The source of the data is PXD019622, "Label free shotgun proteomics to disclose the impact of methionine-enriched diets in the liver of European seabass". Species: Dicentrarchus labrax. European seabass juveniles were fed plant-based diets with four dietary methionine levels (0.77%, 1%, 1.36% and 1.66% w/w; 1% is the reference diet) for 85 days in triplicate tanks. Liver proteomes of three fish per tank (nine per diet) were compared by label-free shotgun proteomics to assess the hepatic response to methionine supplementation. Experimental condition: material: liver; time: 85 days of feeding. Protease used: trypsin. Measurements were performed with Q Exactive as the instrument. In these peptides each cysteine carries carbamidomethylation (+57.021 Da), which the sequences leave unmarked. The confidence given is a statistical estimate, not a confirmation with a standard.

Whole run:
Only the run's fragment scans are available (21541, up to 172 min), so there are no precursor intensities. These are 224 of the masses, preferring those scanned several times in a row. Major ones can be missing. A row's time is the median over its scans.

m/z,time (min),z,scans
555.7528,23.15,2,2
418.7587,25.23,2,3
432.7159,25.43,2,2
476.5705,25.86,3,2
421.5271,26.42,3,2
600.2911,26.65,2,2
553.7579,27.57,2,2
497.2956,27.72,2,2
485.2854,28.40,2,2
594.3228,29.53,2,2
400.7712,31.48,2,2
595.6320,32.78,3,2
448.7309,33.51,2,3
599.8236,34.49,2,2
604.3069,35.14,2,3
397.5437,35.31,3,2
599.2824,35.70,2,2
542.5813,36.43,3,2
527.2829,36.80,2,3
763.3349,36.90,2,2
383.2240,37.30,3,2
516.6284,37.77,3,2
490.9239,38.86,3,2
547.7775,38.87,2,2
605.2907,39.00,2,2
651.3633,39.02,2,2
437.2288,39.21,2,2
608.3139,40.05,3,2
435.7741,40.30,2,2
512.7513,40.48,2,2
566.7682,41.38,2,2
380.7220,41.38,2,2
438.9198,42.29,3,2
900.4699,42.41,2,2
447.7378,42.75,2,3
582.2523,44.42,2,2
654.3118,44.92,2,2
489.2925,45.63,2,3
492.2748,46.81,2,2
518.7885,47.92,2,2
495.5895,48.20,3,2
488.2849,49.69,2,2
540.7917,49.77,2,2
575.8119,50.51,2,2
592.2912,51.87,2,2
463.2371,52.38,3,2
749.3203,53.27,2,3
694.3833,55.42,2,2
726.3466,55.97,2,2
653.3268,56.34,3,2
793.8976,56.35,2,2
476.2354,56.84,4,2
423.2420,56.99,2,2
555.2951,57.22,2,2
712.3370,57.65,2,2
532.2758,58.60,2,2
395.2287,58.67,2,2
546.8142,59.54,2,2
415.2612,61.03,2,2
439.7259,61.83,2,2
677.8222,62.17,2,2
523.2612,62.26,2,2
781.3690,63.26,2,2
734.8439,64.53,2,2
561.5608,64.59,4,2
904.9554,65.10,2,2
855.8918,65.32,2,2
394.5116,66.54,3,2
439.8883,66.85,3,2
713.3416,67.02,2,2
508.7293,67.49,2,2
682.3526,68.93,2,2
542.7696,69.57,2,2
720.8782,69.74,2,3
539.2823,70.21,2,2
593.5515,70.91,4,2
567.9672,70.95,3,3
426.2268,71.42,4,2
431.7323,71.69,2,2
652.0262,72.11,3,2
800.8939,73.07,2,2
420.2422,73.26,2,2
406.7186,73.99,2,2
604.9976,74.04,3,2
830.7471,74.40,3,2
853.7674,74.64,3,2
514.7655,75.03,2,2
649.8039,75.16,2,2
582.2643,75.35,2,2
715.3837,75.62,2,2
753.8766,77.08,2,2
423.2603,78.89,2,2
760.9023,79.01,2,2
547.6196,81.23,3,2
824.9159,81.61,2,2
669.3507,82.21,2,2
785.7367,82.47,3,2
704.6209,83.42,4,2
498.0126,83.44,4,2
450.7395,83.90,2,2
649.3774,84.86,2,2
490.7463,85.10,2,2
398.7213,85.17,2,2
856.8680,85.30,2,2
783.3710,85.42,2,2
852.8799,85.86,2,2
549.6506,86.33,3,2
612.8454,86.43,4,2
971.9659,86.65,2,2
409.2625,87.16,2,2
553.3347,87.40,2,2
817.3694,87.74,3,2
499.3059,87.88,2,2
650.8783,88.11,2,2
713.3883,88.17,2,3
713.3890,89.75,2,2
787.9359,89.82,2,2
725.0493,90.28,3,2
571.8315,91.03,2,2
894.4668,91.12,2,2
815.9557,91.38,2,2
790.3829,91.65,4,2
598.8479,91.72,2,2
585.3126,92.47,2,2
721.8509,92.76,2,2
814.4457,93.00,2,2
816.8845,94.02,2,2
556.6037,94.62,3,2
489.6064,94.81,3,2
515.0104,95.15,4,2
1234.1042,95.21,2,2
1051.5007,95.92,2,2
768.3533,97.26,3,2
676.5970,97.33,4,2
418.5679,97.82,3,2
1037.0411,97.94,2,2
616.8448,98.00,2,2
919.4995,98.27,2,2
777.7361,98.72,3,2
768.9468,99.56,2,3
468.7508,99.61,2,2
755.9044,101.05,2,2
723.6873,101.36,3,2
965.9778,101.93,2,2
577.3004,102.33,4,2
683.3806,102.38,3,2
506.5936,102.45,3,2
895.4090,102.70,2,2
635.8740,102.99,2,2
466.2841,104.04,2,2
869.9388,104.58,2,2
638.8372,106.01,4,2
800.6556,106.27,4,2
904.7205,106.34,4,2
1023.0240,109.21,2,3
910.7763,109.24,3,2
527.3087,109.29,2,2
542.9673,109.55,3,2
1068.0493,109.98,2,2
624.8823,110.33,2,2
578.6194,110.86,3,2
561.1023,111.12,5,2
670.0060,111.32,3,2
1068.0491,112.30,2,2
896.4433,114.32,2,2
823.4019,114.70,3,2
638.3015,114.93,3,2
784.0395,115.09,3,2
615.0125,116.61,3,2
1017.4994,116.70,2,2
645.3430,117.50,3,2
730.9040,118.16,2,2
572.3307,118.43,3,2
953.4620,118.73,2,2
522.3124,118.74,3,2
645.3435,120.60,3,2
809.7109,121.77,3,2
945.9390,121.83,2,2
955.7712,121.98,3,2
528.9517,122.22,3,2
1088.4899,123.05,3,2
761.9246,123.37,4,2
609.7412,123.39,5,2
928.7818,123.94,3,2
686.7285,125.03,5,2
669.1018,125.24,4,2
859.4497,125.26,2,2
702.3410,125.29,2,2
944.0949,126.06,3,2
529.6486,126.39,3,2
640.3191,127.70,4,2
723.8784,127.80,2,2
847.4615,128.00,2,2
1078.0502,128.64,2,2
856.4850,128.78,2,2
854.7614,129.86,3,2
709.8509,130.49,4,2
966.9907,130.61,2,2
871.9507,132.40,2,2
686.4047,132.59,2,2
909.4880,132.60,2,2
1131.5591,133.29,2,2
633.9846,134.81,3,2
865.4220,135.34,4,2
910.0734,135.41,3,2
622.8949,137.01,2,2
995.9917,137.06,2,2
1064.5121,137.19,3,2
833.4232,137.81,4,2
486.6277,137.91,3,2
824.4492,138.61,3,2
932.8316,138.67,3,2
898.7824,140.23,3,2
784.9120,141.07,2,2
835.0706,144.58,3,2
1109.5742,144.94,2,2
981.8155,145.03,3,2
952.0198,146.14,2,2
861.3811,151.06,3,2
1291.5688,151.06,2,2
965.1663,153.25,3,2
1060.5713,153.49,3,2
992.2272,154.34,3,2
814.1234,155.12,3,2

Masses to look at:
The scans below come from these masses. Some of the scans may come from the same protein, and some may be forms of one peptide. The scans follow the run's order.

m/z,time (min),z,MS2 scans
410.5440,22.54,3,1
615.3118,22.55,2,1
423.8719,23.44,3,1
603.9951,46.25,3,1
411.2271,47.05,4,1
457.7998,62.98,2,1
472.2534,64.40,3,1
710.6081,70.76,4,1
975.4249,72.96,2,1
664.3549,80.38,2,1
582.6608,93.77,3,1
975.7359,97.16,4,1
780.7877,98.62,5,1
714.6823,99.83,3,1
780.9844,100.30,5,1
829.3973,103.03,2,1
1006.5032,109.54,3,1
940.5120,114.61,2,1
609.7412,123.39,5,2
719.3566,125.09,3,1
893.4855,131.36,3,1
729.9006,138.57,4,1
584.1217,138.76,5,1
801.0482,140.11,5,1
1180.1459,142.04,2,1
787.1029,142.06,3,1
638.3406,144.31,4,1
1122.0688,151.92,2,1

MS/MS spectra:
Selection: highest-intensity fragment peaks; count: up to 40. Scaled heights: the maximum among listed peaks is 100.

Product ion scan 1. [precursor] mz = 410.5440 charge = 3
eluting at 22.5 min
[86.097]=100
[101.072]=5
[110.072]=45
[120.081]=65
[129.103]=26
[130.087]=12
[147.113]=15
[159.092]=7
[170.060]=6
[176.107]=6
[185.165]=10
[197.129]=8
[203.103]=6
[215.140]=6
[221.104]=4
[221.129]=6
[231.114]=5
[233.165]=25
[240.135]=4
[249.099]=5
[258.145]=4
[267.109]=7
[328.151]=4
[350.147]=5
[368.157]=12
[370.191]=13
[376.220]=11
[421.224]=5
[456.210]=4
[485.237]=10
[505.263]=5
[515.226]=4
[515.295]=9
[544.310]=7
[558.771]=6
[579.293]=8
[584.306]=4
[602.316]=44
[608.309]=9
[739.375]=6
Possible sequences: {"LFTEHPETQK": 0.99}
Fragment annotation: y1 (147.11), y3 (376.22), y4 (505.26), y5 (602.32), y6 (739.38), y6++ (370.19), y8++ (485.24), y9++ (558.77), y1-H2O (129.10), y1-NH3 (130.09), y2-NH3 (258.15), y5-H2O (584.31), a2 (233.17), int. EH-H2O (249.10), int. EH (267.11), int. PET (328.15), int. TEH-H2O (350.15), int. TEH (368.16), int. PETQ (456.21), int. FTEH (515.23), immonium L/I (86.10), immonium Q (101.07), immonium H (110.07), immonium F (120.08)

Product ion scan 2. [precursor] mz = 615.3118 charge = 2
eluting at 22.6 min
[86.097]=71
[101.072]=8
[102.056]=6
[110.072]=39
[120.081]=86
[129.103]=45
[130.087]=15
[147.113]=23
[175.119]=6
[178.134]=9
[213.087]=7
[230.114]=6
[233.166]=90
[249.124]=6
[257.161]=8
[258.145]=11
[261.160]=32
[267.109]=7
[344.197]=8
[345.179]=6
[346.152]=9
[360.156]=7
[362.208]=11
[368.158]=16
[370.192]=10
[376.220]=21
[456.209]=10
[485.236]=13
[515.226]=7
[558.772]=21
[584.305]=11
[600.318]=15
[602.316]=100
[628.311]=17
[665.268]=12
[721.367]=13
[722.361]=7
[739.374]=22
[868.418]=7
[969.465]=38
The same neutral mass as scan 1, in a different charge state and at about the same time. Shared peaks include that scan's y1, y3, y5, y6, y6++, y8++ and y9++.
Possible sequences: {"LFTEHPETQK": 0.99}
Fragment annotation: y1 (147.11), y3 (376.22), y5 (602.32), y6 (739.37), y6++ (370.19), y7 (868.42), y8 (969.47), y8++ (485.24), y9++ (558.77), b2 (261.16), b3 (362.21), b5 (628.31), y1-H2O (129.10), y1-NH3 (130.09), y2-H2O (257.16), y2-NH3 (258.15), y5-H2O (584.31), y6-H2O (721.37), b3-H2O (344.20), a2 (233.17), a5 (600.32), int. TQ (230.11), int. FT (249.12), int. EH (267.11), int. TEH (368.16), int. PETQ (456.21), int. FTEH (515.23), immonium L/I (86.10), immonium Q (101.07), immonium E (102.06), immonium H (110.07), immonium F (120.08)

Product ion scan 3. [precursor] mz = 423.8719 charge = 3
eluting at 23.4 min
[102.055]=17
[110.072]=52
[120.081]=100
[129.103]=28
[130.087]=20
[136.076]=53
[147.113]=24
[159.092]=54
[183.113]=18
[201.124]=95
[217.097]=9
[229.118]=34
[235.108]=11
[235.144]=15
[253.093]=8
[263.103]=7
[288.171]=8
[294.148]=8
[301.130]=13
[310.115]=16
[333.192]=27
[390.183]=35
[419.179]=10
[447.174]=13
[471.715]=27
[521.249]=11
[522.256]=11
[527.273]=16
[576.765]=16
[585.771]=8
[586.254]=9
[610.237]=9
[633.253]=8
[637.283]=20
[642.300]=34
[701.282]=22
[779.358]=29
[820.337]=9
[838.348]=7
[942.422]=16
Possible sequences: {"VEVYHDGHWK": 0.99}
Fragment annotation: y1 (147.11), y2 (333.19), y4 (527.27), y5 (642.30), y6 (779.36), y6++ (390.18), y7 (942.42), y7++ (471.72), y8++ (521.25), y9++ (585.77), b2 (229.12), y1-H2O (129.10), y1-NH3 (130.09), y9-H2O++ (576.77), a2 (201.12), int. HD (253.09), int. YH (301.13), int. HDG (310.12), int. HDGH (447.17), immonium E (102.06), immonium H (110.07), immonium Y (136.08), immonium W (159.09)

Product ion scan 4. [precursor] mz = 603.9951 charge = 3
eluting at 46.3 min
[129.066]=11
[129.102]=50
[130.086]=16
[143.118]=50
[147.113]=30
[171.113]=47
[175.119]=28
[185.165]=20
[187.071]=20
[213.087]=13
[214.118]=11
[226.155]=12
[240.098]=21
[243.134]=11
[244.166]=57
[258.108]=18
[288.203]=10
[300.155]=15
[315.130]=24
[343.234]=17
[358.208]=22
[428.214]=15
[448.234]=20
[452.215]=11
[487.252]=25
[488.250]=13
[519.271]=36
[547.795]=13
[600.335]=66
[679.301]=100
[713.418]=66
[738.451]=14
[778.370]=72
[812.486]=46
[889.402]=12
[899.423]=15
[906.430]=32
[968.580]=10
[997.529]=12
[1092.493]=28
Possible sequences: {"VNNKEQEGVVLLENPK": 0.99}
Fragment annotation: y1 (147.11), y2 (244.17), y3 (358.21), y4 (487.25), y5 (600.34), y6 (713.42), y7 (812.49), y9 (968.58), b2 (214.12), b8 (899.42), y1-H2O (129.10), y1-NH3 (130.09), y2-H2O (226.16), int. QEG (315.13)
Another precursor seems to contribute: LGEQVCACIR (2+), giving b2 (171.11), y1 (175.12), y2 (288.20), b3 (300.16), b4 (428.21), y3 (448.23), y4 (519.27), y5 (679.30), y6 (778.37), y7 (906.43), y9 (1092.49)

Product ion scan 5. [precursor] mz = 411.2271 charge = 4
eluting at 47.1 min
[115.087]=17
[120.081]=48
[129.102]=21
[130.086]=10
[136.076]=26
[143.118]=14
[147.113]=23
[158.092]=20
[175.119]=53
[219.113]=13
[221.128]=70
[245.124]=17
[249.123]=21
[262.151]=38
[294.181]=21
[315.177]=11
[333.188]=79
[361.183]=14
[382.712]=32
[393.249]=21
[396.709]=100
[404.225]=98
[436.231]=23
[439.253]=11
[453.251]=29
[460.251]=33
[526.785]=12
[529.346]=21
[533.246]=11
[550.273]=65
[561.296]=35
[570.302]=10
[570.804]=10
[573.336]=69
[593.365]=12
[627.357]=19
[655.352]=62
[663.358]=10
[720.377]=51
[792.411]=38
Possible sequences: {"AREQGIHIFSVAASR": 0.99}
Fragment annotation: y1 (175.12), y2 (262.15), y3 (333.19), y4 (404.23), b6 (655.35), b7 (792.41), b7++ (396.71), b8++ (453.25), b9++ (526.79), b10++ (570.30), y1-NH3 (158.09), y2-NH3 (245.12), y3-H2O (315.18), b10-H2O++ (561.30), a6 (627.36), int. QGIH (436.23), immonium F (120.08), b10++ isotope (570.80)

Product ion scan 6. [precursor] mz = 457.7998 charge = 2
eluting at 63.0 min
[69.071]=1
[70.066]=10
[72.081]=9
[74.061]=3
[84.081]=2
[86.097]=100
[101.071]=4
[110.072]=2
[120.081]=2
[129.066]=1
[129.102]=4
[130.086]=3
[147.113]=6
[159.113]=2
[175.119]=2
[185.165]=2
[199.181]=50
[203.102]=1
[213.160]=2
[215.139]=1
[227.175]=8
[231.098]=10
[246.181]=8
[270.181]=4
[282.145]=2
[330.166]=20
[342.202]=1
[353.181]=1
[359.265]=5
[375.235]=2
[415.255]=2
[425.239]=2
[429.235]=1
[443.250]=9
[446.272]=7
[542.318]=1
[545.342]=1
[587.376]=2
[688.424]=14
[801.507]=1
Possible sequences: {"LITEVIVK": 0.99}
Fragment annotation: y1 (147.11), y2 (246.18), y3 (359.27), y5 (587.38), y6 (688.42), y7 (801.51), b2 (227.18), y1-H2O (129.10), y1-NH3 (130.09), a2 (199.18), int. VI-CO (185.17), int. TE-CO (203.10), int. VI (213.16), int. IT (215.14), int. TE (231.10), int. TEV (330.17), int. EVI (342.20), int. ITEV (443.25), immonium V (72.08), immonium T (74.06), immonium K-NH3 (84.08), immonium L/I (86.10)

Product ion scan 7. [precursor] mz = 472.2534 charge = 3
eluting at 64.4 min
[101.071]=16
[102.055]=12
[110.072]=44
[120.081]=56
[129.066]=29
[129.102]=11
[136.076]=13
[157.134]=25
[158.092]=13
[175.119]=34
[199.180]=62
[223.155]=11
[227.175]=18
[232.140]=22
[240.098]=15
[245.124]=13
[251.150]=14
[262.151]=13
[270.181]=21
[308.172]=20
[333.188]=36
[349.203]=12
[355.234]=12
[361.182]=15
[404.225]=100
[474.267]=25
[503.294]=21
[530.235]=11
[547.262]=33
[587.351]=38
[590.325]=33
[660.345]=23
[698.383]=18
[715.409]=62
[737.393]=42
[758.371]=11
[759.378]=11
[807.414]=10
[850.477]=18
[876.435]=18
Relative to scan 5, the neutral mass is about 227.14 Da lighter. Shared peaks include scan 5's y1, y2, y3 and y4.
Possible sequences: {"EQGIHIFSVAASR": 0.99}
Fragment annotation: y1 (175.12), y2 (262.15), y3 (333.19), y4 (404.23), y5 (503.29), y6 (590.33), y7 (737.39), y8 (850.48), y1-NH3 (158.09), y2-NH3 (245.12), b2-H2O (240.10), b5-H2O (547.26), b6-H2O (660.35), b7-H2O (807.41), a1 (102.06), int. IH-CO (223.16), int. IH (251.15), int. GIH (308.17), immonium Q (101.07), immonium H (110.07), immonium F (120.08)

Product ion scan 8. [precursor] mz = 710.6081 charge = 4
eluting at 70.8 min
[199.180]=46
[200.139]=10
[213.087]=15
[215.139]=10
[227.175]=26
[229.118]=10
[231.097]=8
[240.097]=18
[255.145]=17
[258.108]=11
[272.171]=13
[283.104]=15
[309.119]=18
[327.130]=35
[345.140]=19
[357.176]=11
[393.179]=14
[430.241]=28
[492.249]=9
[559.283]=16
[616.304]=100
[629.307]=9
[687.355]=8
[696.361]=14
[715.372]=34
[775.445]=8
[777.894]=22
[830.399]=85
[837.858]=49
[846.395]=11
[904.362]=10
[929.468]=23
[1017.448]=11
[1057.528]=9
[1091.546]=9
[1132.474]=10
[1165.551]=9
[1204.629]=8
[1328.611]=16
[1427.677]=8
Possible sequences: {"IITAEKHPDADSLYVEQVDVGEASPR": 0.90}
Fragment annotation: y2 (272.17), y4 (430.24), y5 (559.28), y6 (616.30), y7 (715.37), y8 (830.40), y9 (929.47), y10 (1057.53), b2 (227.18), b13++ (696.36), b14++ (777.89), y2-NH3 (255.15), b7-H2O (775.45), b13-H2O++ (687.36), a2 (199.18), int. PD (213.09), int. IT (215.14), int. VE (229.12), int. EQ-H2O (240.10), int. EQ (258.11), int. GEAS (345.14), int. VEQ (357.18)

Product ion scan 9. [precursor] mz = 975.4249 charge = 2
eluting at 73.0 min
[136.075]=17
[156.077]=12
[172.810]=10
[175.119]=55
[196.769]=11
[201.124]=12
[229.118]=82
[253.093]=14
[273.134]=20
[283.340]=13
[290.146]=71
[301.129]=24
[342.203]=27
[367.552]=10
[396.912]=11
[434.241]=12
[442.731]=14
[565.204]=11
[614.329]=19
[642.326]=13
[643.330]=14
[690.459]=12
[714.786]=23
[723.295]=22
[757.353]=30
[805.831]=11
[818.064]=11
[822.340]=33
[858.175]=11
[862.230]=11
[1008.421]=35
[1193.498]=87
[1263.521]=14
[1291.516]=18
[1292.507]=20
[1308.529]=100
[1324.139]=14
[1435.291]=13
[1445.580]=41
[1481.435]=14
Possible sequences: {"VELYHN(deam)GQWGTVCDDR": 0.99}
Fragment annotation: y1 (175.12), y2 (290.15), y4 (565.20), y7 (822.34), y8 (1008.42), y10 (1193.50), y11 (1308.53), y12 (1445.58), y12++ (723.30), b2 (229.12), b3 (342.20), b5 (642.33), b6 (757.35), y11-NH3 (1291.52), y12-NH3++ (714.79), a2 (201.12), a5 (614.33), int. HN(deam) (253.09), int. YH-CO (273.13), int. YH (301.13), immonium Y (136.08)

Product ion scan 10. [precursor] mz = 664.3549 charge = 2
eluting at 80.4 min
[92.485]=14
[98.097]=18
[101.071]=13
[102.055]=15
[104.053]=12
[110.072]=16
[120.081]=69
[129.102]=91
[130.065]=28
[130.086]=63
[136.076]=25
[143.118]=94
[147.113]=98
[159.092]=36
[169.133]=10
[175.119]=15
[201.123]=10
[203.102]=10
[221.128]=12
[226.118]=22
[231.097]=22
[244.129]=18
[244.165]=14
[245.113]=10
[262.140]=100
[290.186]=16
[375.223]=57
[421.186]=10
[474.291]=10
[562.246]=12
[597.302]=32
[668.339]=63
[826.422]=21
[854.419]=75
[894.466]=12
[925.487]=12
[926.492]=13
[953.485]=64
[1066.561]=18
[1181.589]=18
Possible sequences: {"SSFKFAWVLDK": 0.99}
Fragment annotation: y1 (147.11), y2 (262.14), y3 (375.22), y4 (474.29), b5 (597.30), b6 (668.34), b7 (854.42), b8 (953.49), b9 (1066.56), b10 (1181.59), y1-H2O (129.10), y1-NH3 (130.09), y2-H2O (244.13), y2-NH3 (245.11), a7 (826.42), a8 (925.49), immonium F (120.08), immonium W (159.09), a8 isotope (926.49)

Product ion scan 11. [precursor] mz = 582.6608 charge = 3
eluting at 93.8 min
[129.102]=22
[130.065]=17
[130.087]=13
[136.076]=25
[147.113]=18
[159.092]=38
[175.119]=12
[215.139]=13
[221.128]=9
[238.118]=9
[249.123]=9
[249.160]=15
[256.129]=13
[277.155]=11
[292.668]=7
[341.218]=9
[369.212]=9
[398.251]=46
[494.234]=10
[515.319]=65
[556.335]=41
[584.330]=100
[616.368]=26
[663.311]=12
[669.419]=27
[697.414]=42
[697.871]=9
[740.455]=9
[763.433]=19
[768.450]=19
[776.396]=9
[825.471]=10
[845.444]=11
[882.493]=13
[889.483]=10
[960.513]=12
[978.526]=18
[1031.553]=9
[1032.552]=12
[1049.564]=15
Possible sequences: {"RLQWIAGGTFTPSALK": 0.99}
Fragment annotation: y1 (147.11), y5 (515.32), y6 (616.37), y7 (763.43), y10 (978.53), y11 (1049.56), b3 (398.25), b4 (584.33), b4++ (292.67), b5 (697.41), b6 (768.45), b7 (825.47), b8 (882.49), y1-H2O (129.10), y1-NH3 (130.09), y5-H2O++ (249.16), y10-H2O (960.51), y11-H2O (1031.55), a4 (556.34), a5 (669.42), a6 (740.46), int. TF-CO (221.13), int. PSA-H2O (238.12), int. TF (249.12), int. PSA (256.13), int. PSAL (369.21), immonium W (159.09)

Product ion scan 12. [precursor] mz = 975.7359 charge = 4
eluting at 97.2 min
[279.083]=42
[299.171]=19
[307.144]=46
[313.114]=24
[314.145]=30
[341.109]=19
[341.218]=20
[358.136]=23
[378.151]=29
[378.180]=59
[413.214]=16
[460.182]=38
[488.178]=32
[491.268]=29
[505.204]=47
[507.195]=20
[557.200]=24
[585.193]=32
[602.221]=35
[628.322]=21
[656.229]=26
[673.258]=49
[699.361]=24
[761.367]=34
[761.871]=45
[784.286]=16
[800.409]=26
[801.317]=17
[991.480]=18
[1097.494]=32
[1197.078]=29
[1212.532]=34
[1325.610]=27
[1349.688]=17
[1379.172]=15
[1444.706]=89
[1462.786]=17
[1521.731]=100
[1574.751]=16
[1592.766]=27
Possible sequences: {"GADNFNAQVIILNHPGQINAGYAPVLDCHTAHIACK": 0.90}
Fragment annotation: y2 (307.14), y3 (378.18), y4 (491.27), y5 (628.32), y6 (699.36), y7 (800.41), y9 (1097.49), y10 (1212.53), y11 (1325.61), y13 (1521.73), y13++ (761.37), y14 (1592.77), y22++ (1197.08), y25++ (1379.17), b4 (358.14), b5 (505.20), y14-H2O (1574.75), b4-NH3 (341.11), b5-NH3 (488.18), b6-NH3 (602.22), b7-NH3 (673.26), b8-NH3 (801.32), int. AQV (299.17), int. NAQ (314.15), int. QVI (341.22), int. NAQV (413.21), y13++ isotope (761.87)

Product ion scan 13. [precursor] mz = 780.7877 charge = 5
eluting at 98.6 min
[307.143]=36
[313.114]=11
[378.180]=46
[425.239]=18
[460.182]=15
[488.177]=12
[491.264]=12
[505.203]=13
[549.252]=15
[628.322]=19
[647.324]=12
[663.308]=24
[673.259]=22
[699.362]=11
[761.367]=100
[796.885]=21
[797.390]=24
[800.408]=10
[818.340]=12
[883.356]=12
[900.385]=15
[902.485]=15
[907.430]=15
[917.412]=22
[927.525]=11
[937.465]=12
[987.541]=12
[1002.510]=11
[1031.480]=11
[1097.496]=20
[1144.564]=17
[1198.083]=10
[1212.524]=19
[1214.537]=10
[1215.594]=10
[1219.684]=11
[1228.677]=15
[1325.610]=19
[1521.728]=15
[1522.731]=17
The same neutral mass as scan 12, at another charge. The peaks in common include that scan's y5, y6, y7, y9, y10, y11, y13 and y13++.
Possible sequences: {"GADNFNAQVIILNHPGQINAGYAPVLDCHTAHIACK": 0.90}
Fragment annotation: y2 (307.14), y3 (378.18), y4 (491.26), y5 (628.32), y6 (699.36), y7 (800.41), y8 (937.47), y9 (1097.50), y9++ (549.25), y10 (1212.52), y11 (1325.61), y11++ (663.31), y13 (1521.73), y13++ (761.37), y14++ (796.89), b5 (505.20), b8 (818.34), b9 (917.41), b5-NH3 (488.18), b7-NH3 (673.26), b9-NH3 (900.39), int. PVLD (425.24), y14++ isotope (797.39), y13 isotope (1522.73)

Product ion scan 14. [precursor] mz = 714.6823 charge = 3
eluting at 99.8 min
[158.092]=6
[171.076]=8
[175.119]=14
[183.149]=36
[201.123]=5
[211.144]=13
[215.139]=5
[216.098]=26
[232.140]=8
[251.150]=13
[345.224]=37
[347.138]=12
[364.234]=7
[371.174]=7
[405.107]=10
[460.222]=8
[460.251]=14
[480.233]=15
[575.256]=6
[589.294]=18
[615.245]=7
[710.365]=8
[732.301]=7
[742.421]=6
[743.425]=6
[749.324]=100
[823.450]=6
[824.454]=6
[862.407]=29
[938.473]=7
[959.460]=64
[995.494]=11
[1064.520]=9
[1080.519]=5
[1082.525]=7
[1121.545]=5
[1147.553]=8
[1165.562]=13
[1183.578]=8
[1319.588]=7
Possible sequences: {"TNMLLHLDGSTPICEDIGR": 0.99}
Fragment annotation: y1 (175.12), y2 (232.14), y3 (345.22), y4 (460.25), y5 (589.29), y6 (749.32), y7 (862.41), y8 (959.46), y8++ (480.23), y12 (1319.59), b2 (216.10), b3 (347.14), b4 (460.22), b6 (710.37), b7 (823.45), b8 (938.47), b9 (995.49), b10 (1082.53), b11 (1183.58), y1-NH3 (158.09), y6-NH3 (732.30), b10-H2O (1064.52), b11-H2O (1165.56), int. PI-CO (183.15), int. PI (211.14), int. LH (251.15), int. LLH (364.23), int. PIC (371.17), int. CED (405.11), int. PICED (615.25)

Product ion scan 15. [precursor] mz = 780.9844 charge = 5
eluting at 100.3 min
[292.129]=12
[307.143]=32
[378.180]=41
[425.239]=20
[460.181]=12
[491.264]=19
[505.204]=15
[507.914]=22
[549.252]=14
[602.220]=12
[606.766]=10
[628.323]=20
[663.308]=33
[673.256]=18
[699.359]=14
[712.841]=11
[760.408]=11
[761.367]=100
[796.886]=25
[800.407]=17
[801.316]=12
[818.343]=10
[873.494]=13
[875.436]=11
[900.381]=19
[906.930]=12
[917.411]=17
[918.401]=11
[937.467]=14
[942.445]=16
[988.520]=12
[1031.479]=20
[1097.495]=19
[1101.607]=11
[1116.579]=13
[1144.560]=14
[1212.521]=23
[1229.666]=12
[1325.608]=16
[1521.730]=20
Possible sequences: {"GADNFN(deam)AQVIILNHPGQINAGYAPVLDCHTAHIACK": 0.25, "GADNFNAQ(deam)VIILNHPGQINAGYAPVLDCHTAHIACK": 0.10, "GADNFNAQVIILNHPGQIN(deam)AGYAPVLDCHTAHIACK": 0.05, "GADNFNAQVIILN(deam)HPGQINAGYAPVLDCHTAHIACK": 0.05, "another sequence or form": 0.55}
The fragments leave the site open.
Fragment annotation (first sequence): y2 (307.14), y3 (378.18), y4 (491.26), y5 (628.32), y6 (699.36), y7 (800.41), y8 (937.47), y9 (1097.50), y9++ (549.25), y10 (1212.52), y10++ (606.77), y11 (1325.61), y11++ (663.31), y12++ (712.84), y13 (1521.73), y13++ (761.37), y13+++ (507.91), y14++ (796.89), y16++ (906.93), y17++ (942.45), b5 (505.20), b9 (918.40), b10 (1031.48), b11 (1144.56), b6-H2O (602.22), b7-H2O (673.26), b8-H2O (801.32), b9-H2O (900.38), int. AGY (292.13), int. PVLD (425.24)

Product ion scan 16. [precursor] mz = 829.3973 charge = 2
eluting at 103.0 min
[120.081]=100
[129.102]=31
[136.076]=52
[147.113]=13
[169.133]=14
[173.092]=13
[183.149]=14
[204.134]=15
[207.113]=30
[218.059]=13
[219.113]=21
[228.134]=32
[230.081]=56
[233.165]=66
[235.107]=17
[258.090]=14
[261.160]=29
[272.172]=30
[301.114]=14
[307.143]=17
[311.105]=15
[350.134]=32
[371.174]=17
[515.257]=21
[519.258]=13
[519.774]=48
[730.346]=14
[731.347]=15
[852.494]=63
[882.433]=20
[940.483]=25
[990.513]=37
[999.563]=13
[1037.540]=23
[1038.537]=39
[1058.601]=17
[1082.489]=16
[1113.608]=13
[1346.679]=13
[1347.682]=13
Possible sequences: {"FISDIANDALQYCK": 0.90}
Fragment annotation: y1 (147.11), y2 (307.14), y9 (1082.49), b2 (261.16), y1-H2O (129.10), a2 (233.17), int. AND (301.11), immonium F (120.08), immonium Y (136.08)

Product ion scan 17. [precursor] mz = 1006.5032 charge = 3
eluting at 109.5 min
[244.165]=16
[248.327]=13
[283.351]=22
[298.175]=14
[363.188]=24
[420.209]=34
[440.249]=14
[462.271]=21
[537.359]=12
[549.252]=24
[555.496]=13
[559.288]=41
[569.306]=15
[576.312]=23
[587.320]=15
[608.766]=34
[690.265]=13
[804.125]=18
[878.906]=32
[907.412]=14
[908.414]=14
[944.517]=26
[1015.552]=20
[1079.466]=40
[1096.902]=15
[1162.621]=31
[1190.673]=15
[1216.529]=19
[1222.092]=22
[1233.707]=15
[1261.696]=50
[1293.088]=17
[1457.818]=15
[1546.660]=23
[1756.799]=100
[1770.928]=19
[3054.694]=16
Possible sequences: {"KIGYNPATVAFVPISGWHGDNMLEGSEK": 0.75, "KIGYNPATVAFVPISGWHGDNMLEASDK": 0.15}
The evidence is split between these peptides.
Fragment annotation (first sequence): y3 (363.19), y4 (420.21), y5 (549.25), y8 (907.41), y10 (1079.47), y11 (1216.53), y11++ (608.77), y14 (1546.66), y16 (1756.80), y16++ (878.91), b4 (462.27), b5 (576.31), b9 (944.52), b10 (1015.55), b11 (1162.62), b12 (1261.70), b5-NH3 (559.29), a12 (1233.71), int. PIS (298.18), int. PATVA (440.25), int. PATVAF (587.32), y8 isotope (908.41)

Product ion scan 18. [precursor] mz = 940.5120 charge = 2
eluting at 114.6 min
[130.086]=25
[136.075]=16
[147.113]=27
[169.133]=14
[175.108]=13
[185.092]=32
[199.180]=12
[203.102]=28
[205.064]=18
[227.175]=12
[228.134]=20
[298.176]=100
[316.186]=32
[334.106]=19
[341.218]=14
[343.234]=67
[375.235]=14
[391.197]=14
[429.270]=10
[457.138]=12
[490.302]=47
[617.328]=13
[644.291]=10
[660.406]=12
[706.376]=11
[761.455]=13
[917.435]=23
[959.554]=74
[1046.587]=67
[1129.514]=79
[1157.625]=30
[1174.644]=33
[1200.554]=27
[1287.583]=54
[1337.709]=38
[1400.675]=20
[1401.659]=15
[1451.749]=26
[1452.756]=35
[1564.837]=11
Possible sequences: {"TTILNYQSPTTGLFPVK": 0.99}
Fragment annotation: y1 (147.11), y3 (343.23), y4 (490.30), y6 (660.41), y7 (761.46), y9 (959.55), y10 (1046.59), y11 (1174.64), y12 (1337.71), y13 (1451.75), y14 (1564.84), b2 (203.10), b3 (316.19), b4 (429.27), b6 (706.38), y1-NH3 (130.09), y11-NH3 (1157.63), b2-H2O (185.09), b3-H2O (298.18), a2 (175.11), int. IL-CO (199.18), int. IL (227.18), int. LN (228.13), int. ILN (341.22), int. LNY (391.20), int. PTTGLF (617.33), immonium Y (136.08), y13 isotope (1452.76)

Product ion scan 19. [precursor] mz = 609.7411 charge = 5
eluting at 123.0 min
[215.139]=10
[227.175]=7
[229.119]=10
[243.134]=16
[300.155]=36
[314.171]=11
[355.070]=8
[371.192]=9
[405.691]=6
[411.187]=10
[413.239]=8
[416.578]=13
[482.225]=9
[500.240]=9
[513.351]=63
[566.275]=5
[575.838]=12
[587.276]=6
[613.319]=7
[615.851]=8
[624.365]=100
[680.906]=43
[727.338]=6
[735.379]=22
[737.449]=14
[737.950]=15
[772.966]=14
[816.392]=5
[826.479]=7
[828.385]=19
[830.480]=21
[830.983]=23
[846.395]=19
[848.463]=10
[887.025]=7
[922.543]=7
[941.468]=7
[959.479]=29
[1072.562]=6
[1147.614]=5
Possible sequences: {"KEGNASGTTLLEALDAILPPARPTDKPLR": 0.99}
Fragment annotation: y4 (513.35), y7 (826.48), y10++ (575.84), y11++ (624.37), y11+++ (416.58), y12++ (680.91), y13++ (737.45), y14++ (772.97), y15++ (830.48), y16++ (887.03), y17++ (922.54), b6 (587.28), b9 (846.40), b10 (959.48), b11 (1072.56), y11-NH3++ (615.85), b8-H2O (727.34), b9-H2O (828.39), b10-H2O (941.47), int. TL (215.14), int. LL (227.18), int. LD (229.12), int. LE (243.13), int. ALD (300.16), int. LEA (314.17), int. ALDA (371.19), int. LDAI (413.24), y13++ isotope (737.95), y15++ isotope (830.98)

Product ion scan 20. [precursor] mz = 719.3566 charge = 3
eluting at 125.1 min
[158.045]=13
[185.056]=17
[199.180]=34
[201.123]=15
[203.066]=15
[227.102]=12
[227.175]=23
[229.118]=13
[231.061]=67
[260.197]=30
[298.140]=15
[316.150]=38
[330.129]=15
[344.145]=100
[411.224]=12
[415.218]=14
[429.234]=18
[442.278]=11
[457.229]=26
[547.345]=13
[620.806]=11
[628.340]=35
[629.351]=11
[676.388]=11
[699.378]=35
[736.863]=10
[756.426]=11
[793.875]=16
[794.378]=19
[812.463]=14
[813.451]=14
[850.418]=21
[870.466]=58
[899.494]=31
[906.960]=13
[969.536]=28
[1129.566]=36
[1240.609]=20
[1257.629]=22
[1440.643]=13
Possible sequences: {"N(deam)DILLDDVQCVGHESSILK": 0.95}
Fragment annotation: y2 (260.20), y5 (547.35), y6 (676.39), y7 (813.45), y8 (870.47), y9 (969.54), y10 (1129.57), y11 (1257.63), y14++ (793.88), y15++ (850.42), y16++ (906.96), b2 (231.06), b3 (344.15), b4 (457.23), y11-NH3 (1240.61), y11-NH3++ (620.81), a2 (203.07), a3 (316.15), a4 (429.23), int. IL-CO (199.18), int. SI (201.12), int. IL (227.18), int. DI (229.12), int. DDV (330.13), y14++ isotope (794.38)

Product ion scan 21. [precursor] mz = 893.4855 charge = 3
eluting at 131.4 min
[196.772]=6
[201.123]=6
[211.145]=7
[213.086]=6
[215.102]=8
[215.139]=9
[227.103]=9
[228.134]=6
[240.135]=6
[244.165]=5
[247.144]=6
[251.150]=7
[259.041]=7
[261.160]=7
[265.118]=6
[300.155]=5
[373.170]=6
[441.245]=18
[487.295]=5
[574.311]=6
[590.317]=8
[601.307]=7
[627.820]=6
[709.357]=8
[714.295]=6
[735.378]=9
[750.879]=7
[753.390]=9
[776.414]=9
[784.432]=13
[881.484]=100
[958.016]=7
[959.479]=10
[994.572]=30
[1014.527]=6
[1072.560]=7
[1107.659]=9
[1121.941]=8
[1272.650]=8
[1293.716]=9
Relative to scan 19, the neutral mass is about 366.23 Da lighter. Recurring here: that scan's b10 and b11. Moved by the same mass, divided by the ion's charge: that scan's y11++ to 441.25 (y8++ here).
Possible sequences: {"KEGNASGTTLLEALDAILPPARPTDK": 0.90}
Fragment annotation: y7 (784.43), y8 (881.48), y8++ (441.25), y9 (994.57), y10 (1107.66), y12 (1293.72), b10 (959.48), b11 (1072.56), b12++ (601.31), b13 (1272.65), b15++ (750.88), b2-H2O (240.14), b13-H2O++ (627.82), int. LP (211.15), int. TL (215.14), int. ALD (300.16)

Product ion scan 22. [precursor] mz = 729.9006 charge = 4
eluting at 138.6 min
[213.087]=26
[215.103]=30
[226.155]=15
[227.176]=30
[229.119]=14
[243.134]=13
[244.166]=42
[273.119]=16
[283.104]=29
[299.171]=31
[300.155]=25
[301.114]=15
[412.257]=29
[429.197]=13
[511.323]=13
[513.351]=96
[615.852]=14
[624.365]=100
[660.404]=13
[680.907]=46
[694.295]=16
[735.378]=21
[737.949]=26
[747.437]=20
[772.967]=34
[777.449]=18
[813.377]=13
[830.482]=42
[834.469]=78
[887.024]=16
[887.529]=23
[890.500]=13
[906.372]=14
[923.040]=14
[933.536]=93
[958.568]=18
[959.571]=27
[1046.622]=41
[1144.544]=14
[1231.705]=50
Relative to scan 19, this peptide measures about 128.10 Da lighter. Shared peaks include that scan's y4, y11++, y12++, y14++, y15++ and y16++.
Possible sequences: {"EGNASGTTLLEALDAILPPARPTDKPLR": 0.90}
Fragment annotation: y4 (513.35), y11++ (624.37), y12++ (680.91), y14++ (772.97), y15++ (830.48), y16++ (887.02), b3 (301.11), b12 (1144.54), y11-NH3++ (615.85), b3-H2O (283.10), b9-H2O (813.38), a3 (273.12), int. ALD (300.16), int. EALD (429.20), y16++ isotope (887.53)
Another precursor seems to contribute: LIGQIVSSITASLR (2+), giving b2 (227.18), b4 (412.26), y6 (660.40), y7 (747.44), y8 (834.47), y9 (933.54), y10 (1046.62), y12 (1231.71)

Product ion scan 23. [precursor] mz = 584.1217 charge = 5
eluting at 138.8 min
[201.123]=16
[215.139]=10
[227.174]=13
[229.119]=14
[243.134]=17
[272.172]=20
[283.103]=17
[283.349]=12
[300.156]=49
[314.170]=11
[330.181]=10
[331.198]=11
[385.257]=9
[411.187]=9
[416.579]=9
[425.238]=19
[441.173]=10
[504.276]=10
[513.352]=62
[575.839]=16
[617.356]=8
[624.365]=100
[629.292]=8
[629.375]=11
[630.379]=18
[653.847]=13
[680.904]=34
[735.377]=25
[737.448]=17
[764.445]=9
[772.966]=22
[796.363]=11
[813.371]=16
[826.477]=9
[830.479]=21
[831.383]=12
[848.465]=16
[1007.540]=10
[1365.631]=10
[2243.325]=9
Same neutral mass as scan 22, in a different charge state and at about the same time. The peaks in common include that scan's y4, y11++, y12++, y14++ and y15++.
Possible sequences: {"EGNASGTTLLEALDAILPPARPTDKPLR": 0.90}
Fragment annotation: y3 (385.26), y4 (513.35), y7 (826.48), y10++ (575.84), y11++ (624.37), y11+++ (416.58), y12++ (680.90), y13++ (737.45), y14++ (772.97), y15++ (830.48), b9 (831.38), b3-H2O (283.10), b5-H2O (441.17), b9-H2O (813.37), int. LD-CO (201.12), int. TL (215.14), int. LL (227.17), int. LD (229.12), int. LE (243.13), int. ALD (300.16), int. LEA (314.17)

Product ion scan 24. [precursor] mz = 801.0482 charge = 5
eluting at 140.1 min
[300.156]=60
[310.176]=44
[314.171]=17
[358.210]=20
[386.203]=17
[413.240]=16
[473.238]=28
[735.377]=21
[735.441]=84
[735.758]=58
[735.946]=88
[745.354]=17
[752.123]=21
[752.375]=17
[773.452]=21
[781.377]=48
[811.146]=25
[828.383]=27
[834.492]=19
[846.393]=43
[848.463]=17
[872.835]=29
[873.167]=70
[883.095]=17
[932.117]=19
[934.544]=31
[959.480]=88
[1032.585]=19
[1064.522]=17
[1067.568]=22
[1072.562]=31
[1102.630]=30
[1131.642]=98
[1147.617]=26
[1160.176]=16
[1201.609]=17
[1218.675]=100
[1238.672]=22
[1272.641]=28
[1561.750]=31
Relative to scan 19, this peptide measures about 956.54 Da heavier. The peaks in common include scan 19's b9, b10 and b11. Shifted by that mass, divided by the ion's charge: scan 19's y11++ to 1102.63 (y19++ here).
Possible sequences: {"KEGNASGTTLLEALDAILPPARPTDKPLRLPLQDVYK": 0.90}
Fragment annotation: y2 (310.18), y9 (1131.64), y12++ (735.44), y19++ (1102.63), y22+++ (834.49), y23+++ (872.84), b8 (745.35), b9 (846.39), b10 (959.48), b11 (1072.56), b12 (1201.61), b13 (1272.64), b9-H2O (828.38), int. ALD (300.16), int. LEA (314.17), int. LDAI (413.24), y12++ isotope (735.95), y23+++ isotope (873.17)

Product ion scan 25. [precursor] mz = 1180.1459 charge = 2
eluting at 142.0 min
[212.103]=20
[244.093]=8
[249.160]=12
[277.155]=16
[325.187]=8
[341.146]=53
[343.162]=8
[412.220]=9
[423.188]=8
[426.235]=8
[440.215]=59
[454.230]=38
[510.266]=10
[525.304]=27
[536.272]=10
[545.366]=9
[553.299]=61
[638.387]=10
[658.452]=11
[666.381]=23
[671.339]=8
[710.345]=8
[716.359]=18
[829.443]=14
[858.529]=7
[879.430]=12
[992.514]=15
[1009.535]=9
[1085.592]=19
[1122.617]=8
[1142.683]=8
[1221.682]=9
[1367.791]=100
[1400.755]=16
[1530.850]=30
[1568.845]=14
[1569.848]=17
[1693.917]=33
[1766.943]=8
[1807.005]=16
Possible sequences: {"LPNEVIYYPQGNIAELSVLVK": 0.99}
Fragment annotation: y5 (545.37), y6 (658.45), y8 (858.53), y11 (1142.68), y13 (1367.79), y14 (1530.85), y15 (1693.92), y16 (1807.01), b3 (325.19), b4 (454.23), b5 (553.30), b6 (666.38), b7 (829.44), b8 (992.51), y18-NH3++ (1009.54), b5-NH3 (536.27), a4 (426.24), a5 (525.30), a6 (638.39), int. PN (212.10), int. NE (244.09), int. PNE (341.15), int. NEV (343.16), int. PNEV (440.22), int. PQGNI (510.27), int. PNEVIY (716.36)
Another precursor seems to contribute: YILSDPTPAPAFPLGVLTSENR (2+), giving b2 (277.16), y10 (1085.59), y13 (1400.76), y15 (1568.85), y17 (1766.94)

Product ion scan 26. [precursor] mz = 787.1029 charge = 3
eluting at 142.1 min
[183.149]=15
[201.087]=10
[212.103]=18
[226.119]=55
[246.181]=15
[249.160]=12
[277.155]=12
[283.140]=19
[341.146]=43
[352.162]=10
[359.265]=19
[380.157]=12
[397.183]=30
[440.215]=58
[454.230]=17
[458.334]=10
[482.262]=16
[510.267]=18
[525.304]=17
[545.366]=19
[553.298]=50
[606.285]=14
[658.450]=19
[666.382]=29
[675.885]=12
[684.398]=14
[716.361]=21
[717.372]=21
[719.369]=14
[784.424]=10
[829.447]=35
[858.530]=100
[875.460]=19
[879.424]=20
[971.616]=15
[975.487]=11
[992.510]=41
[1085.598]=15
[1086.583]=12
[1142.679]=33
Same neutral mass as scan 25, in a different charge state and at about the same time. Recurring here: scan 25's b5, b6, b7, b8, y5, y6, y8 and y11.
Possible sequences: {"LPNEVIYYPQGNIAELSVLVK": 0.99}
Fragment annotation: y2 (246.18), y3 (359.27), y4 (458.33), y5 (545.37), y6 (658.45), y8 (858.53), y9 (971.62), y11 (1142.68), y13++ (684.40), b4 (454.23), b5 (553.30), b6 (666.38), b7 (829.45), b8 (992.51), y13-NH3++ (675.89), b8-NH3 (975.49), a2 (183.15), a5 (525.30), int. AE (201.09), int. PN (212.10), int. PQ (226.12), int. IY-CO (249.16), int. IY (277.16), int. PQG (283.14), int. PNE (341.15), int. PQGN (397.18), int. PNEV (440.22), int. PQGNI (510.27), int. PNEVIY (716.36)

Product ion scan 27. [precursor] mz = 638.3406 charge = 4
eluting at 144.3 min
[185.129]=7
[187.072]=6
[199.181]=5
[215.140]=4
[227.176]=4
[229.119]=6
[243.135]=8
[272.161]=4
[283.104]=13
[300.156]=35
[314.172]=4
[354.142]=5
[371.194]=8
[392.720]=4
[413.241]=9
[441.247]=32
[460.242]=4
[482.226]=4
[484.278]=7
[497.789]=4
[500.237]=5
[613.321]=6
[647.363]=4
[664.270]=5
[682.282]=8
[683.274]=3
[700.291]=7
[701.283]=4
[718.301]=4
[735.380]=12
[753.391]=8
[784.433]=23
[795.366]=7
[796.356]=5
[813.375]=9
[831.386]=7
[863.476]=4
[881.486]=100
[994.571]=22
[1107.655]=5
Compared with scan 21, this peptide measures about 128.10 Da lighter. The peaks in common include that scan's y7, y8, y8++, y9 and y10. Moved by the same mass: scan 21's b10 to 831.39 (b9 here).
Possible sequences: {"EGNASGTTLLEALDAILPPARPTDK": 0.90}
Fragment annotation: y4 (460.24), y7 (784.43), y7++ (392.72), y8 (881.49), y8++ (441.25), y9 (994.57), y9++ (497.79), y10 (1107.66), y12++ (647.36), b2 (187.07), b8 (718.30), b9 (831.39), y8-H2O (863.48), b3-H2O (283.10), b4-H2O (354.14), b8-H2O (700.29), b9-H2O (813.38), int. AL (185.13), int. LL-CO (199.18), int. TL (215.14), int. LL (227.18), int. LD (229.12), int. LE (243.14), int. ALD (300.16), int. LEA (314.17), int. ALDA (371.19), int. LDAI (413.24)

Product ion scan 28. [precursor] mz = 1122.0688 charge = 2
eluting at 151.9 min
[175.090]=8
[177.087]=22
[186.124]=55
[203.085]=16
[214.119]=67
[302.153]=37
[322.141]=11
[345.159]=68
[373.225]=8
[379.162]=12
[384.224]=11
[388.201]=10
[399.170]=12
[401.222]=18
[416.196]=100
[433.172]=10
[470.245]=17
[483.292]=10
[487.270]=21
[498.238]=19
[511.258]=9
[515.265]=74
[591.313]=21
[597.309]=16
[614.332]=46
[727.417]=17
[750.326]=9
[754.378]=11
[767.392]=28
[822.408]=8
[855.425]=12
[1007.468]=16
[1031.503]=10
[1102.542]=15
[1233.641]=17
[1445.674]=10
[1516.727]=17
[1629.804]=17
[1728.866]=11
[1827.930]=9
Possible sequences: {"NVMAVVIADIDATYKELGYTG": 0.99}
Fragment annotation: y2 (177.09), y7 (767.39), y9 (1031.50), y10 (1102.54), y13 (1445.67), y14 (1516.73), y15 (1629.80), y16 (1728.87), y17 (1827.93), b2 (214.12), b3 (345.16), b4 (416.20), b5 (515.27), b6 (614.33), b7 (727.42), y3-H2O (322.14), y4-H2O (379.16), b4-NH3 (399.17), b5-NH3 (498.24), b6-NH3 (597.31), a2 (186.12), a4 (388.20), a5 (487.27), int. MA-CO (175.09), int. MA (203.09), int. VMA (302.15), int. VMAV (401.22)

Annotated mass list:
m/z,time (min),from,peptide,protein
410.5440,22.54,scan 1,LFTEHPETQK,Myoglobin (A0A8C4ER11)
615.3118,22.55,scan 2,LFTEHPETQK,Myoglobin (A0A8C4ER11)
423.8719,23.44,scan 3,VEVYHDGHWK,Soluble scavenger receptor cysteine-rich domain-containing protein SSC5D (A0A8C4EB76)
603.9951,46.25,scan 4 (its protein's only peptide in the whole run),VNNKEQEGVVLLENPK,IARS (rests on one peptide)
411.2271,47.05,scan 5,AREQGIHIFSVAASR,Collagen alpha-2(VI) chain (A0A8C4HKA0)
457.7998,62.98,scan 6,LITEVIVK,Myoglobin (A0A8C4ER11)
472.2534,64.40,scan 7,EQGIHIFSVAASR,Collagen alpha-2(VI) chain (A0A8C4HKA0)
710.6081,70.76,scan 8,IITAEKHPDADSLYVEQVDVGEASPR,aimp1a
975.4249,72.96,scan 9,VELYHN(deam)GQWGTVCDDR,Soluble scavenger receptor cysteine-rich domain-containing protein SSC5D (A0A8C4EB76)
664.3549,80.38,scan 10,SSFKFAWVLDK,a variant or close relative of Elongation factor 1-alpha (A0A8C4GTH8)
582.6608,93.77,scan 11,RLQWIAGGTFTPSALK,Collagen alpha-2(VI) chain (A0A8C4HKA0)
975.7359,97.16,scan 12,GADNFNAQVIILNHPGQINAGYAPVLDCHTAHIACK,Elongation factor 1-alpha (A0A8C4GTH8)
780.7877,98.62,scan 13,GADNFNAQVIILNHPGQINAGYAPVLDCHTAHIACK,Elongation factor 1-alpha (A0A8C4GTH8)
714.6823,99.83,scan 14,TNMLLHLDGSTPICEDIGR,Mitochondrial-processing peptidase subunit beta (A0A8P4JXU1)
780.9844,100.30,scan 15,GADNFN(deam)AQVIILNHPGQINAGYAPVLDCHTAHIACK (only a guess),"Elongation factor 1-alpha (A0A8C4GTH8), if the peptide is right"
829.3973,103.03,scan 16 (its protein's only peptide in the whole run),FISDIANDALQYCK,taf10 (rests on one peptide)
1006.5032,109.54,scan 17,KIGYNPATVAFVPISGWHGDNMLEGSEK (uncertain),"Elongation factor 1-alpha (A0A8C4GTH8), if the peptide is right"
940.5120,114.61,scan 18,TTILNYQSPTTGLFPVK,phkb
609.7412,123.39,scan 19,KEGNASGTTLLEALDAILPPARPTDKPLR,Elongation factor 1-alpha (A0A8C4GTH8)
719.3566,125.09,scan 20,N(deam)DILLDDVQCVGHESSILK,Soluble scavenger receptor cysteine-rich domain-containing protein SSC5D (A0A8C4EB76)
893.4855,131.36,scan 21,KEGNASGTTLLEALDAILPPARPTDK,Elongation factor 1-alpha (A0A8C4GTH8)
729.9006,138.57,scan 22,EGNASGTTLLEALDAILPPARPTDKPLR,Elongation factor 1-alpha (A0A8C4GTH8)
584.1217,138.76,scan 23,EGNASGTTLLEALDAILPPARPTDKPLR,Elongation factor 1-alpha (A0A8C4GTH8)
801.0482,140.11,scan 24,KEGNASGTTLLEALDAILPPARPTDKPLRLPLQDVYK,Elongation factor 1-alpha (A0A8C4GTH8)
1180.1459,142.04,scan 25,LPNEVIYYPQGNIAELSVLVK,Soluble scavenger receptor cysteine-rich domain-containing protein SSC5D (A0A8C4EB76)
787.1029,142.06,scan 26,LPNEVIYYPQGNIAELSVLVK,Soluble scavenger receptor cysteine-rich domain-containing protein SSC5D (A0A8C4EB76)
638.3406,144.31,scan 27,EGNASGTTLLEALDAILPPARPTDK,Elongation factor 1-alpha (A0A8C4GTH8)
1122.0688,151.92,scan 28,NVMAVVIADIDATYKELGYTG,Myoglobin (A0A8C4ER11)

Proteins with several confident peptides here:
- Scans 1, 2, 6 and 28: 3 peptides of Myoglobin (mb, A0A8C4ER11). These scans cover residues 29-38, 102-109 and 127-147 of its 147 residues.
- Scans 3, 9, 20, 25 and 26: 4 peptides of Soluble scavenger receptor cysteine-rich domain-containing protein SSC5D (LOC127367859, A0A8C4EB76). These scans cover residues 94-112, 150-159, 250-265 and 1025-1045 of its 1270 residues.
- Scans 5, 7 and 11: 3 peptides of Collagen alpha-2(VI) chain (LOC127365708, A0A8C4HKA0). These scans cover residues 193-207 and 706-721 of its 1034 residues.
- Scans 10, 12, 13, 19, 21, 22, 23, 24 and 27: 7 peptides of Elongation factor 1-alpha (LOC127358272, A0A8C4GTH8) or of its close relatives. Scans 15 and 17 may belong here too.